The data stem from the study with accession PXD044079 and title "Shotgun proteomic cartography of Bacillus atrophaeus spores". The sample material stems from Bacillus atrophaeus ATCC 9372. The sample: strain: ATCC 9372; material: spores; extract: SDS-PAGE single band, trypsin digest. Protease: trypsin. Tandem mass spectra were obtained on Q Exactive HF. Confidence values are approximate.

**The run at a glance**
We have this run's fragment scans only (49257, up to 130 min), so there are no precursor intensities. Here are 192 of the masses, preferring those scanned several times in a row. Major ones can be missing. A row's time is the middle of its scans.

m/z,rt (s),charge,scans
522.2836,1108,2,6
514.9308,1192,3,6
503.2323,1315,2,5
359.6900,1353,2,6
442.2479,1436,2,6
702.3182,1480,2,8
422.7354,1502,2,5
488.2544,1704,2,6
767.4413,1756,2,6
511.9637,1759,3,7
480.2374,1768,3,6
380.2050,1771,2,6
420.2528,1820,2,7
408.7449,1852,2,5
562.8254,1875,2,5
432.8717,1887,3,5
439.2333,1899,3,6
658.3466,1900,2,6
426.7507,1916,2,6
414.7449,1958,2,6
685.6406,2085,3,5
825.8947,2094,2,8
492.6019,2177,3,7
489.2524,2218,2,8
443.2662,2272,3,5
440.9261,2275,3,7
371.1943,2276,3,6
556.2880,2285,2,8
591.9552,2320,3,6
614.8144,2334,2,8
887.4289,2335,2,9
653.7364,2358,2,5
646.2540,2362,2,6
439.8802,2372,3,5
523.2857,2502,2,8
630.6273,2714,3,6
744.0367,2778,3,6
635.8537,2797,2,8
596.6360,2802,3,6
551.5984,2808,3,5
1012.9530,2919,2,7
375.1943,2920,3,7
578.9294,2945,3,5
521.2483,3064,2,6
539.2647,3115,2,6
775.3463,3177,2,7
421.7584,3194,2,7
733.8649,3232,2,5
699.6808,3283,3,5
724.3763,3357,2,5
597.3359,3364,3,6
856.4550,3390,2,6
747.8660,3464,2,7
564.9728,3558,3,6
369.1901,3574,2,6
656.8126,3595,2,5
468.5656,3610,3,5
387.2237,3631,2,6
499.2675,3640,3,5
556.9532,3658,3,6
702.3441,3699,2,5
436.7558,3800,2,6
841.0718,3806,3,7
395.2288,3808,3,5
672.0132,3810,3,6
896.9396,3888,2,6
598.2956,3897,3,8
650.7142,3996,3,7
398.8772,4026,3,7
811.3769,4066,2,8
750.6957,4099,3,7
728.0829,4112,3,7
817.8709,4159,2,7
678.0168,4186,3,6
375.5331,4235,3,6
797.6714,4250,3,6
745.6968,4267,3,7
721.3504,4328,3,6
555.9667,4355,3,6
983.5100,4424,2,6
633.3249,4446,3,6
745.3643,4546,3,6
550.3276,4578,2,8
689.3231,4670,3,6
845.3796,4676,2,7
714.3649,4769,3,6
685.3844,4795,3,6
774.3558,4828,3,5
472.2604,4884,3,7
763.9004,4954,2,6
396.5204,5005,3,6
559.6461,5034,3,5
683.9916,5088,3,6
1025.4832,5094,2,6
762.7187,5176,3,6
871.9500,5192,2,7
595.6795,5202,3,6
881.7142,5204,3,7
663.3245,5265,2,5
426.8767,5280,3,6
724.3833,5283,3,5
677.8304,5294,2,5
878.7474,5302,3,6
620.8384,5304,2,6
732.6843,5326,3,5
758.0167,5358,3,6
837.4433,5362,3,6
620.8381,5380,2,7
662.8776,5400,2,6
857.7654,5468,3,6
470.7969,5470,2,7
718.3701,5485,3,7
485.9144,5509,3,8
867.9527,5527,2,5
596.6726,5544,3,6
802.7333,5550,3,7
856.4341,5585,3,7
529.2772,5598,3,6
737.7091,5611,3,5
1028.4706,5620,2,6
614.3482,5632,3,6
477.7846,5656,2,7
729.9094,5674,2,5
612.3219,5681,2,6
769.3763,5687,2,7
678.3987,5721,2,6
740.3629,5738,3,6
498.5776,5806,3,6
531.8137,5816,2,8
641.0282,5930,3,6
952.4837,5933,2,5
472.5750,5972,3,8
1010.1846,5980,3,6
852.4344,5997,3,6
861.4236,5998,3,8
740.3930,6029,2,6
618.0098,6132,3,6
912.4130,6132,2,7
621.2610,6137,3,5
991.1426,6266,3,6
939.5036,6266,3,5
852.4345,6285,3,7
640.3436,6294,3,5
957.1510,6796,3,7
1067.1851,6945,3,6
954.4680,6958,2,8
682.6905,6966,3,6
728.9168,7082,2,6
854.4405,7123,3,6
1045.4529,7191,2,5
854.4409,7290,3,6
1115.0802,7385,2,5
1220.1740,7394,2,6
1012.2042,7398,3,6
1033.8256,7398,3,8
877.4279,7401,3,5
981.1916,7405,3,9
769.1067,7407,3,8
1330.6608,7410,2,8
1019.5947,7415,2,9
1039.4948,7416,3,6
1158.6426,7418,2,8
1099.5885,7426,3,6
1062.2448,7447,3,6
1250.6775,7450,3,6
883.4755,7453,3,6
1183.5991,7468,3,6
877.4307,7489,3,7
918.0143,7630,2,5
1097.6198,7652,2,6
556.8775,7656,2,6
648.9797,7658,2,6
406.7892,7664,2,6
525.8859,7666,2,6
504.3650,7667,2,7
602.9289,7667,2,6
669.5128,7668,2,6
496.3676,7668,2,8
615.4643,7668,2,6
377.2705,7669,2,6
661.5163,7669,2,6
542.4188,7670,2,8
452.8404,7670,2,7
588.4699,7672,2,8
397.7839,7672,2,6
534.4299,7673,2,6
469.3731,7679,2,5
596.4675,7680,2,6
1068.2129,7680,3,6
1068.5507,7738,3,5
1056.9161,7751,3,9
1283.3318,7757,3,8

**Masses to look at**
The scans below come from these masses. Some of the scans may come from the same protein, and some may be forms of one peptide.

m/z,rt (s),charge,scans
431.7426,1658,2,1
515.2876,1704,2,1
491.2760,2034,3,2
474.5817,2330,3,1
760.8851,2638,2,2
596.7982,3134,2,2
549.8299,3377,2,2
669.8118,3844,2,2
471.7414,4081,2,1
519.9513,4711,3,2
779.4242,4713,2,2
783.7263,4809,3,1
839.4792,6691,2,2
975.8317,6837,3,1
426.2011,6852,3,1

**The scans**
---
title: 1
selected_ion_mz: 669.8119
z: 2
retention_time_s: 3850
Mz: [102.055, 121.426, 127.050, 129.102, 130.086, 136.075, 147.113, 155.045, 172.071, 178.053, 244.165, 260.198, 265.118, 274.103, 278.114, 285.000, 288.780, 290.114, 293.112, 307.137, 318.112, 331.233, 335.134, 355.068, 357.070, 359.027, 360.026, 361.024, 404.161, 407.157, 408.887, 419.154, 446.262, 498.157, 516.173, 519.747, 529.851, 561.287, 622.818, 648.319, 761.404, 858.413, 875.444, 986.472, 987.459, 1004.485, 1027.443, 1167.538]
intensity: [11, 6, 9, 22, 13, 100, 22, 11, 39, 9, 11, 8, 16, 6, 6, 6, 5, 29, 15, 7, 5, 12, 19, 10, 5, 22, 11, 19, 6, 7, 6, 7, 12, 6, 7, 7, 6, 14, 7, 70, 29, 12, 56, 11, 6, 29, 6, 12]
Assigned peaks: y1 147.113 | y2 260.198 | y3 331.233 | y4 446.262 | y5 561.287 | y6 648.319 | y7 761.404 | y8 875.444 | y9 1004.485 | y10 1167.538 | b2 172.071 | b3 335.134 | y1-18 129.102 | y1-17 130.086 | y8-17 858.413 | y9-18 986.472 | y9-17 987.459 | b2-17 155.045 | b3-17 318.112 | a3 307.137 | internal-YE-28 265.118 | internal-NY 278.114 | internal-YE 293.112 | internal-NYE 407.157 | imm E 102.055 | imm Y 136.075
Call: GNYENLSDDALK (secure)

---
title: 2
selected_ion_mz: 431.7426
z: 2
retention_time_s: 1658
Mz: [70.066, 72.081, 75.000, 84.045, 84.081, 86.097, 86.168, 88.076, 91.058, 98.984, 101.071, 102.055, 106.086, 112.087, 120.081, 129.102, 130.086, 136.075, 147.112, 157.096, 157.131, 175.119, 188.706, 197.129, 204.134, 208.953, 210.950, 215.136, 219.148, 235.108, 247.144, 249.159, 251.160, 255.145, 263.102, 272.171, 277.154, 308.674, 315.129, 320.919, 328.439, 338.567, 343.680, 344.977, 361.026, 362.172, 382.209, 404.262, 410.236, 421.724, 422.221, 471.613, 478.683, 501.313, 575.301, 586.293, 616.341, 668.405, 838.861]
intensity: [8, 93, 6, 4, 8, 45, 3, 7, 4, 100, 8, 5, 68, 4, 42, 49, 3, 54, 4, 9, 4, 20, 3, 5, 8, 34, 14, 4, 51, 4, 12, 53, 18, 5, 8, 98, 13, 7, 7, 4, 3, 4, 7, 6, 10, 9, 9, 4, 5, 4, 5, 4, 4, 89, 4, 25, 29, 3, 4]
Assigned peaks: y1 175.119 | y3 404.262 | y4 501.313 | y4(2+) 251.160 | y5 616.341 | y5(2+) 308.674 | y6(2+) 382.209 | b2 247.144 | b3 362.172 | a2 219.148 | imm P 70.066 | imm V 72.081 | imm K-17 84.081 | imm R-17 112.087 | imm F 120.081
Call: VFDPTKR (secure)

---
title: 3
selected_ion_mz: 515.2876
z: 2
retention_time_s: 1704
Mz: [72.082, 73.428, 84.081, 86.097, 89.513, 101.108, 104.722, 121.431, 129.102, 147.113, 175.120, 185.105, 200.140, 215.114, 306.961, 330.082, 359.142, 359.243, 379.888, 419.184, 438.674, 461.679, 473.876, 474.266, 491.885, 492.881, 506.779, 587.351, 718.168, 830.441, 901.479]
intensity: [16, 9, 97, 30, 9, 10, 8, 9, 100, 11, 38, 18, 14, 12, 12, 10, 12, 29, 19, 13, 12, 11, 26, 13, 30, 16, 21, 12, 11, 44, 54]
Assigned peaks: y1 175.120 | y3 359.243 | y4 474.266 | y5 587.351 | y7 830.441 | y8 901.479 | b2 200.140 | a1 101.108 | p-17(2+) 506.779 | imm K-17 84.081 | imm L/I 86.097
Call: KANEIDAIR (secure)

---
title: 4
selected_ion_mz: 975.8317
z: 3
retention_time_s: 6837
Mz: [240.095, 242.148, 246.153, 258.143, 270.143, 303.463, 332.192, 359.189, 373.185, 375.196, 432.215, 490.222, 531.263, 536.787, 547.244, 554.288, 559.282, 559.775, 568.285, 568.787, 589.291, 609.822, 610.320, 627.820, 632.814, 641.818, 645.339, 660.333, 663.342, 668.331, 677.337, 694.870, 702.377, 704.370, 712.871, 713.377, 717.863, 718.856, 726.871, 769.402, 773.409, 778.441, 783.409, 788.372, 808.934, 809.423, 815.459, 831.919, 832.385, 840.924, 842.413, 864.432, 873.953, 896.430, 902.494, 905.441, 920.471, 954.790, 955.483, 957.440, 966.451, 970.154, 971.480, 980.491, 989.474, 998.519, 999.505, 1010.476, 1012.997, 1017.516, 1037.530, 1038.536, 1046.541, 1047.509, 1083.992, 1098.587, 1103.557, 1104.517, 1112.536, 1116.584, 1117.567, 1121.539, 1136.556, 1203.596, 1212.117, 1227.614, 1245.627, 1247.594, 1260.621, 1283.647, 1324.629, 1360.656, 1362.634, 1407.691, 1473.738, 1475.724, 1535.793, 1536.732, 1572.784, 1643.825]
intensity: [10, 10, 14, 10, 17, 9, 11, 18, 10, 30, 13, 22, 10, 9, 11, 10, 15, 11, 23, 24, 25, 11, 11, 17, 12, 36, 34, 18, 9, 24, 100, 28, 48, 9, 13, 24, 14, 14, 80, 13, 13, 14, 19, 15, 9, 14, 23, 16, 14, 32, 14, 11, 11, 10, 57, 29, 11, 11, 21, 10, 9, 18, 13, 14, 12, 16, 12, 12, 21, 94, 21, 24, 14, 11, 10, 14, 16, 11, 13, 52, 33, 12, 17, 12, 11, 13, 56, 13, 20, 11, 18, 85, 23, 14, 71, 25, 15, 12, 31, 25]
Assigned peaks: y2 246.153 | y3 375.196 | y4 490.222 | y5 589.291 | y6 702.377 | y7 815.459 | y8 902.494 | y9 1017.516 | y10 1116.584 | y11 1245.627 | y12 1360.656 | y13 1473.738 | y14 1572.784 | y15 1643.825 | b6 788.372 | b9(2+) 568.285 | b10(2+) 641.818 | b11(2+) 677.337 | b12(2+) 726.871 | b13(2+) 783.409 | b14(2+) 840.924 | b15(2+) 905.441 | y9-18 999.505 | y10-18 1098.587 | y11-18 1227.614 | y17-18(2+) 955.483 | b2-18 240.095 | b8-18 980.491 | b9-18(2+) 559.282 | b9-17(2+) 559.775 | b10-18(2+) 632.814 | b11-18(2+) 668.331 | b12-18(2+) 717.863 | b14-18(2+) 831.919 | b15-18(2+) 896.430 | b18-17(2+) 1047.509 | b19-18(2+) 1103.557 | p-17(3+) 970.154 | b9(2+) iso1 568.787
Call: EQM(+15.99)VQRPLHFAVIDEVDSILVDEAR (secure)

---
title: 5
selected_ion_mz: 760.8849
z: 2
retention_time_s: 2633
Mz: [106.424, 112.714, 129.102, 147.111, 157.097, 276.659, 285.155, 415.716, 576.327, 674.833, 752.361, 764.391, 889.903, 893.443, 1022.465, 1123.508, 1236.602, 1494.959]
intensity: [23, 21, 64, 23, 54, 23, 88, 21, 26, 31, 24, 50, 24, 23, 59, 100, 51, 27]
Assigned peaks: y1 147.111 | y5 576.327 | y7 764.391 | y8 893.443 | y9 1022.465 | y10 1123.508 | y11 1236.602 | b2 157.097 | b3 285.155 | a2 129.102 | p-17(2+) 752.361
Call: GVQLTEEGMTKAEK (secure)

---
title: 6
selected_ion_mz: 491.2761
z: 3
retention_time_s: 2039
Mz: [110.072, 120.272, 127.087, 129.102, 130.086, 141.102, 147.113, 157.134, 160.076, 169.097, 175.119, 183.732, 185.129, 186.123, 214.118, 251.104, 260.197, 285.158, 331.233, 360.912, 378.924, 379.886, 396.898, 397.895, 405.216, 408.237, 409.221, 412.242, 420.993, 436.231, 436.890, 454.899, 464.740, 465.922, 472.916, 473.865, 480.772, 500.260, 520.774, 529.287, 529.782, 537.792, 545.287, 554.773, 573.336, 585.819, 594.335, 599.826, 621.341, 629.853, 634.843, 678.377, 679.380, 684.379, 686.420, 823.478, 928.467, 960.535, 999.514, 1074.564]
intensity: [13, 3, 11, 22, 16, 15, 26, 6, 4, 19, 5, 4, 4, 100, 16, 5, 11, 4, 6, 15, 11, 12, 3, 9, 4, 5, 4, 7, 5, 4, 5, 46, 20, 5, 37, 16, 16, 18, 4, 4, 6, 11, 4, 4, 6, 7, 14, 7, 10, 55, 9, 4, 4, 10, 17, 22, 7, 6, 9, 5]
Assigned peaks: y1 147.113 | y2 260.197 | y3 331.233 | y5 573.336 | y6 686.420 | y7 823.478 | y7(2+) 412.242 | y8 960.535 | y8(2+) 480.772 | y9(2+) 537.792 | y10(2+) 594.335 | y11(2+) 629.853 | b2 214.118 | b3 285.158 | y1-18 129.102 | y1-17 130.086 | y10-17(2+) 585.819 | y11-17(2+) 621.341 | a2 186.123 | internal-AL-28 157.134 | internal-AL 185.129 | internal-ALNH 436.231 | imm H 110.072
Call: NVALNHHINQALK (secure)

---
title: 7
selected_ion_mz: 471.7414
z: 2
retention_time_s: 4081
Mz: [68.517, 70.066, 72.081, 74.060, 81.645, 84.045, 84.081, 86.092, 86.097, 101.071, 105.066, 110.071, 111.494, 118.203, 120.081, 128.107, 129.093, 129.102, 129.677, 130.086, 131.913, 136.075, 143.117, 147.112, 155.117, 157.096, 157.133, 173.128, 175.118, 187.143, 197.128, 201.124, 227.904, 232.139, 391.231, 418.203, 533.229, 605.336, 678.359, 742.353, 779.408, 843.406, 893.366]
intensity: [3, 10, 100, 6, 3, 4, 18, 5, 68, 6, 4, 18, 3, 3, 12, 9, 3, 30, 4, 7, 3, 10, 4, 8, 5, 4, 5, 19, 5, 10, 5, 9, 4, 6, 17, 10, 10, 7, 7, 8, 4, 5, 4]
Assigned peaks: y1 147.112 | y3 391.231 | y6 742.353 | y7 843.406 | b2 201.124 | y1-18 129.102 | y1-17 130.086 | y6-64 678.359 | y7-64 779.408 | a2 173.128 | imm P 70.066 | imm V 72.081 | imm T 74.060 | imm K-17 84.081 | imm F 120.081
Call: VTGM(+15.99)FPFK (secure)

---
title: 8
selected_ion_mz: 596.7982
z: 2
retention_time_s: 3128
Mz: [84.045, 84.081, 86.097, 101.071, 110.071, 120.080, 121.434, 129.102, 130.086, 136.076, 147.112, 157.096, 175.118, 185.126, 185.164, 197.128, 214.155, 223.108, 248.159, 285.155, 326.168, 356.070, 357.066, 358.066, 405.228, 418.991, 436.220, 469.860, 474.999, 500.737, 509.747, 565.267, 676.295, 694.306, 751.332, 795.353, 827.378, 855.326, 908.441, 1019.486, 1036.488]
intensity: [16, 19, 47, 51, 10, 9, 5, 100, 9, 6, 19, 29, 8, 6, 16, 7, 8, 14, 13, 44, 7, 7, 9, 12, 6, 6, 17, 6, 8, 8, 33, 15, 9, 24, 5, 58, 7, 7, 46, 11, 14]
Compared with scan 5, this peptide measures about 328.17 Da lighter. Shared peaks include that scan's b2, b3 and y1. Moved by the same mass: scan 5's y5 to 248.159 (y2 here), y7 to 436.220 (y4 here), y8 to 565.267 (y5 here), y9 to 694.306 (y6 here), y10 to 795.353 (y7 here).
Assigned peaks: y1 147.112 | y2 248.159 | y4 436.220 | y5 565.267 | y6 694.306 | y7 795.353 | y8 908.441 | y9 1036.488 | b2 157.096 | b3 285.155 | y1-17 130.086 | y6-18 676.295 | y9-18(2+) 509.747 | a2 129.102 | imm E-18 84.045 | imm K-17 84.081 | imm L/I 86.097 | imm Q 101.071
Call: GVQLTEEGMTK (secure)

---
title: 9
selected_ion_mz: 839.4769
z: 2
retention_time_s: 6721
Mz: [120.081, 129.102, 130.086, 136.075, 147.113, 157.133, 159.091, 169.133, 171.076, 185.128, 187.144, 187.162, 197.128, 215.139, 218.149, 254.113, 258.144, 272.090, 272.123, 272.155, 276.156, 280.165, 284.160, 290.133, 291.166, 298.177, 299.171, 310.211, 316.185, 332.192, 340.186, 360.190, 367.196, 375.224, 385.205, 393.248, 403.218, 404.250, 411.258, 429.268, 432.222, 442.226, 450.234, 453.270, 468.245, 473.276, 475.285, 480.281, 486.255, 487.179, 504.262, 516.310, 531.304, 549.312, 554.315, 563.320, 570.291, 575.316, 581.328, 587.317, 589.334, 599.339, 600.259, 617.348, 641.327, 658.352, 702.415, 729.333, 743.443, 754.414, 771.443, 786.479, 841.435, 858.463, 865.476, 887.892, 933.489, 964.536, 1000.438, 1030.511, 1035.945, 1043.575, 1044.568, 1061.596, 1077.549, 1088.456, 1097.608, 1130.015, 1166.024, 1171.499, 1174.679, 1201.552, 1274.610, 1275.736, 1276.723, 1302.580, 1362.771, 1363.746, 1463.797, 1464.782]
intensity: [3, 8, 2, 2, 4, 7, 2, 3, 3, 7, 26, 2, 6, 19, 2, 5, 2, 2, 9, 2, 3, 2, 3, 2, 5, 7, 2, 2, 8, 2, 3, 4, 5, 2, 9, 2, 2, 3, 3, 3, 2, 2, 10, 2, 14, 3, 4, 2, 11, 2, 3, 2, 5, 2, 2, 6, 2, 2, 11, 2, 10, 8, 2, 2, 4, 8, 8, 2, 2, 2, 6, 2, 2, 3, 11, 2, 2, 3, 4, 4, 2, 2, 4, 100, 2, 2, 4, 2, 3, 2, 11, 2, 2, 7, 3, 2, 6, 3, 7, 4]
Assigned peaks: y1 147.113 | y3 291.166 | y4 404.250 | y5 475.285 | y6 589.334 | y7 702.415 | y8 865.476 | y9 964.536 | y10 1061.596 | y10(2+) 531.304 | y11 1174.679 | y12 1275.736 | y13 1362.771 | y14 1463.797 | b2 215.139 | b3 316.185 | b4 403.218 | b5 504.262 | b6 617.348 | y1-18 129.102 | y1-17 130.086 | y10-18 1043.575 | y10-17 1044.568 | b2-18 197.128 | b3-18 298.177 | b4-18 385.205 | b5-18 486.255 | b6-18 599.339 | a2 187.144 | a4 375.224 | internal-AL-28 157.133 | internal-AL 185.128 | internal-LSG 258.144 | internal-TST-18 272.123 | internal-TST 290.133 | internal-LNA 299.171 | internal-LPV 310.211 | internal-PVY 360.190 | internal-TLPV 411.258 | internal-LPVY 473.276 | internal-PVYLN 587.317 | internal-PVYLNA 658.352 | imm Y 136.075
Call: TLTSTLPVYLNALSGK (secure)

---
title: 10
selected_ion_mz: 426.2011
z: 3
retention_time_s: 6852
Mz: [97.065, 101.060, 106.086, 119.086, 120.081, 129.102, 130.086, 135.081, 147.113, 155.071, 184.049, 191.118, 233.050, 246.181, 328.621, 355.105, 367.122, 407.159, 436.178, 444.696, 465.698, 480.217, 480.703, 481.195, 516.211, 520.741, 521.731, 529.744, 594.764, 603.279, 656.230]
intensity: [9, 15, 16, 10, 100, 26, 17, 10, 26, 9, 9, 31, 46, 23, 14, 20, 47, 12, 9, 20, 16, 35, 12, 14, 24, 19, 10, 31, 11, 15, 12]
Assigned peaks: y1 147.113 | y2 246.181 | y7(2+) 444.696 | y9(2+) 529.744 | y10(2+) 603.279 | b6 656.230 | y1-18 129.102 | y1-17 130.086 | y7-17(2+) 436.178 | y9-18(2+) 520.741 | y10-17(2+) 594.764 | a2 191.118 | imm F 120.081
Call: AFGIDNLFDVK with a calcium ion in place of two protons (+37.947 Da); the site is not settled (probable)

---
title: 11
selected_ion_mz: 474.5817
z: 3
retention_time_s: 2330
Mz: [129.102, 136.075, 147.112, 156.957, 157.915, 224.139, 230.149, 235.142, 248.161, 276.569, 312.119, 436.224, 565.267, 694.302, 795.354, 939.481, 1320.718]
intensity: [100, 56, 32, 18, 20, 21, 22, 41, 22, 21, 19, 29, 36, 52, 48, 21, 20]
Compared with scan 8, this peptide measures about 229.14 Da heavier. Shared peaks include scan 8's y1, y2, y4, y5, y6 and y7.
Assigned peaks: y1 147.112 | y2 248.161 | y4 436.224 | y5 565.267 | y6 694.302 | y7 795.354 | b2 230.149 | y1-18 129.102
Call: TKGVQLTEEGMTK (secure)

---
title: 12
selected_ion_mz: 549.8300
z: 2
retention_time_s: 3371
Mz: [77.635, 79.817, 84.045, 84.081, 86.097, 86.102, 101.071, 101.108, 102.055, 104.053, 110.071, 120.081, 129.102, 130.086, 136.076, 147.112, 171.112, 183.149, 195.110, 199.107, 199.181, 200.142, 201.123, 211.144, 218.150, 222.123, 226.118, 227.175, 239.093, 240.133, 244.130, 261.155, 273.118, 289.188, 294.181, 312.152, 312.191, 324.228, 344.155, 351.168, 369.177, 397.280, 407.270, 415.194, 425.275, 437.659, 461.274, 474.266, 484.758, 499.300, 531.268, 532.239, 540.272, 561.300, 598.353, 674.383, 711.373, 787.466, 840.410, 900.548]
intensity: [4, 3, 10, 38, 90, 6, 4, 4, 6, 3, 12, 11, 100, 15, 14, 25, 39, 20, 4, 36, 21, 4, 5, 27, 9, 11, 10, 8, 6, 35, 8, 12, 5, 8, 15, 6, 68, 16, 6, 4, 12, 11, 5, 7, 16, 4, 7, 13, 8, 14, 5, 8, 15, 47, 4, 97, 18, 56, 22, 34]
Assigned peaks: y1 147.112 | y2 218.150 | y3 289.188 | y5 474.266 | y6 561.300 | y7 674.383 | y8 787.466 | y9 900.548 | y10(2+) 499.300 | b2 199.107 | b3 312.191 | b4 425.275 | y1-18 129.102 | y1-17 130.086 | y2-17 201.123 | b3-18 294.181 | b4-18 407.270 | a2 171.112 | a4 397.280 | internal-PL-28 183.149 | internal-LI-28 199.181 | internal-PL 211.144 | internal-LI 227.175 | internal-SGQ 273.118 | internal-PLI 324.228 | internal-SGQA 344.155 | imm Q-17 84.045 | imm K-17 84.081 | imm L/I 86.097 | imm Q 101.071 | imm K 101.108
Call: TPLIISGQAAK (secure)

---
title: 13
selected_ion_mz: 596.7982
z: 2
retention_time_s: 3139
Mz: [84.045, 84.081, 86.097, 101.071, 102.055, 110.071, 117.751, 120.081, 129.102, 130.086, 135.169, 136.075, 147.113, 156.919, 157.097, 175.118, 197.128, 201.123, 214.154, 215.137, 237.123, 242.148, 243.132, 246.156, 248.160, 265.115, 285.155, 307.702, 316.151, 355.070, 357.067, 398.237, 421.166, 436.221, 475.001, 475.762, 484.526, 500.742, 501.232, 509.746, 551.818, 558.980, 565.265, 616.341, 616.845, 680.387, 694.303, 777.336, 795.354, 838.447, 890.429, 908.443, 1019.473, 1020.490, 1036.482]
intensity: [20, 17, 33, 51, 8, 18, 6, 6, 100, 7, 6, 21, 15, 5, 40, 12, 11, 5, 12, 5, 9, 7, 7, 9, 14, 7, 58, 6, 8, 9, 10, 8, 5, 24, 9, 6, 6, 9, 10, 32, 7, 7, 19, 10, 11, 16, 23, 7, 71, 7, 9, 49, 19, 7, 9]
The same precursor as scan 8 and at about the same time. Shared peaks include scan 8's b3, y1, y2, y4, y5, y6, y7 and y8.
Assigned peaks: y1 147.113 | y2 248.160 | y4 436.221 | y5 565.265 | y6 694.303 | y7 795.354 | y8 908.443 | b2 157.097 | b3 285.155 | b4 398.237 | y1-17 130.086 | y7-18 777.336 | y8-18 890.429 | y9-17 1019.473 | y9-18(2+) 509.746 | a2 129.102 | internal-LT-18 197.128 | internal-QL-28 214.154 | internal-LT 215.137 | internal-QL 242.148 | imm E-18 84.045 | imm K-17 84.081 | imm L/I 86.097 | imm Q 101.071 | imm E 102.055
Call: GVQLTEEGMTK (secure)

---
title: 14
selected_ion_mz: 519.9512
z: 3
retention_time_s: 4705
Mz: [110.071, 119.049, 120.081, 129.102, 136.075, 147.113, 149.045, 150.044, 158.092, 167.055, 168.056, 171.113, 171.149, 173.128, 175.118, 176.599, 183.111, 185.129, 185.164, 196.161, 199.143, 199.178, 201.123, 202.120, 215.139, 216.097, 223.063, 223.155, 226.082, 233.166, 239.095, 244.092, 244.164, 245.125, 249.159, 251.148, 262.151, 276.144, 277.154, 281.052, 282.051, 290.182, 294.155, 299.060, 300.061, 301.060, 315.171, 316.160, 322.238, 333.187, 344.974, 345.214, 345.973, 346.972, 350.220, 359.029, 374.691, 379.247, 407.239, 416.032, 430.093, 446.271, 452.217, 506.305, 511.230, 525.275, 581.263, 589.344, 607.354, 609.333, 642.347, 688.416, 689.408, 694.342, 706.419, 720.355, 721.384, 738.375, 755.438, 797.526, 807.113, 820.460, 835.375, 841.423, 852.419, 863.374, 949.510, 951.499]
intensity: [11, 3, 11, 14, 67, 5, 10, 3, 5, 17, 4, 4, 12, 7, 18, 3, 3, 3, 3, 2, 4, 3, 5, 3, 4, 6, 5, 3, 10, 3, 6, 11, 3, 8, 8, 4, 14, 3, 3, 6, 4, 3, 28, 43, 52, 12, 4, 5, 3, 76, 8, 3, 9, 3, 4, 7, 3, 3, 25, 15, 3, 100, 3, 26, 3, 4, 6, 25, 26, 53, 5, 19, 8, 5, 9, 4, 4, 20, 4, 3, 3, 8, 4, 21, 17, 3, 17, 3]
Assigned peaks: y1 175.118 | y2 262.151 | y3 333.187 | y4 446.271 | y5 609.333 | y6 738.375 | y7 852.419 | b3 294.155 | b4 407.239 | b5 506.305 | b6 607.354 | b7 706.419 | b8 820.460 | b9 949.510 | y1-17 158.092 | y2-17 245.125 | y3-17 316.160 | b3-18 276.144 | b6-18 589.344 | b7-18 688.416 | a2 129.102 | a4 379.247 | internal-VT-28 173.128 | internal-VT-18 183.111 | internal-LA 185.129 | internal-VT 201.123 | internal-NE-28 216.097 | internal-HI-28 223.155 | internal-NE-18 226.082 | internal-NE 244.092 | internal-YL-28 249.159 | internal-HI 251.148 | internal-YL 277.154 | internal-VHI 350.220 | imm H 110.071 | imm Y 136.075
Call: GVHIVTVNEYLASR (secure)

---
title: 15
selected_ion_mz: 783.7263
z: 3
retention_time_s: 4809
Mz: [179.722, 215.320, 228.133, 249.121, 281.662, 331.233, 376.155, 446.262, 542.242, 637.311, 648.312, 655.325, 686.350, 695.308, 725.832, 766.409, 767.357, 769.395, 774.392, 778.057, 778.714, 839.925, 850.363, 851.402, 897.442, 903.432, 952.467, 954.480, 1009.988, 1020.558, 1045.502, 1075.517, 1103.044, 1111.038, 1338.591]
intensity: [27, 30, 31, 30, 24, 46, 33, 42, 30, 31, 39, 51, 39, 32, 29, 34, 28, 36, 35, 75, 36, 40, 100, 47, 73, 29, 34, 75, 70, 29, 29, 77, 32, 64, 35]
Against scan 1, the neutral mass is about 1010.55 Da heavier. Shared peaks include scan 1's y3, y4 and y6.
Assigned peaks: y3 331.233 | y4 446.262 | y6 648.312 | y12 1338.591 | y15(2+) 839.925 | y16(2+) 897.442 | y19(2+) 1075.517 | y20(2+) 1111.038 | b17(2+) 952.467 | b18(2+) 1009.988 | b19(2+) 1045.502 | p-17(3+) 778.057 | internal-NL 228.133
Call: KANEIDAIRGNYENLSDDALK (probable)

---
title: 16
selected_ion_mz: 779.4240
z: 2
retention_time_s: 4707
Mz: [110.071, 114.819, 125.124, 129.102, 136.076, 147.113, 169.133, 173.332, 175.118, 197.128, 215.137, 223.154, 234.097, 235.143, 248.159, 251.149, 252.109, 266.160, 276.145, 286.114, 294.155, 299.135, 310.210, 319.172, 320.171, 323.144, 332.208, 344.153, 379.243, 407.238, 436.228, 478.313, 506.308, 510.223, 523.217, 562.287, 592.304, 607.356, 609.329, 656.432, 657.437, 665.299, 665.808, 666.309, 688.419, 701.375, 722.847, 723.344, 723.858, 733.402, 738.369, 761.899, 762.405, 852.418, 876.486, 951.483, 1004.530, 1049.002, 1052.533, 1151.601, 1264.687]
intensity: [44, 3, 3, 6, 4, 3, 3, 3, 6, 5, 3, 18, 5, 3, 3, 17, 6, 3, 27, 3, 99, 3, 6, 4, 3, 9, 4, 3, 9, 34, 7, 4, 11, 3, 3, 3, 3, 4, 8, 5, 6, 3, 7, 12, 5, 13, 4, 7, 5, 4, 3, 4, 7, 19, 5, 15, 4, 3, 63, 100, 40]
Same neutral mass as scan 14, in a different charge state and at about the same time. The peaks in common include that scan's b3, b4, b5, b6, y1, y5, y6 and y7.
Assigned peaks: y1 175.118 | y5 609.329 | y6 738.369 | y7 852.418 | y8 951.483 | y9 1052.533 | y10 1151.601 | y11 1264.687 | y12(2+) 701.375 | b3 294.155 | b4 407.238 | b5 506.308 | b6 607.356 | y5-17 592.304 | b3-18 276.145 | a2 129.102 | a3 266.160 | a4 379.243 | a5 478.313 | internal-HI-28 223.154 | internal-HI 251.149 | imm H 110.071 | imm Y 136.076
Call: GVHIVTVNEYLASR (secure)

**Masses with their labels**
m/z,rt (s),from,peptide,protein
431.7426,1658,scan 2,VFDPTKR,secA
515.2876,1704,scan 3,KANEIDAIR,secA
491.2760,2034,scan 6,NVALNHHINQALK,secA
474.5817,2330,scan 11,TKGVQLTEEGMTK,secA
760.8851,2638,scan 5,GVQLTEEGMTKAEK,secA
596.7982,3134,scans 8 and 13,GVQLTEEGMTK,secA
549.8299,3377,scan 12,TPLIISGQAAK,secA
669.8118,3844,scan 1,GNYENLSDDALK,secA
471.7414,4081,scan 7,VTGM(+15.99)FPFK,secA
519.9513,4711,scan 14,GVHIVTVNEYLASR,secA
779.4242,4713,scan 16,GVHIVTVNEYLASR,secA
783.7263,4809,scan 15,KANEIDAIRGNYENLSDDALK,secA
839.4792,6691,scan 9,TLTSTLPVYLNALSGK,secA
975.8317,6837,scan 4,EQM(+15.99)VQRPLHFAVIDEVDSILVDEAR,secA
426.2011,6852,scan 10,"AFGIDNLFDVK, carrying a calcium ion in place of two protons (+37.947 Da) at an undetermined site",secA

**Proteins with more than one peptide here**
- Scans 1, 2, 3, 4, 5, 6, 7, 8, 9, 10, 11, 12, 13, 14, 15 and 16: 14 peptides of Protein translocase subunit SecA (secA, A0ABM5M1H7). These scans cover residues 8-14, 22-42, 76-83, 107-136, 194-229 and 256-295 of its 841 residues.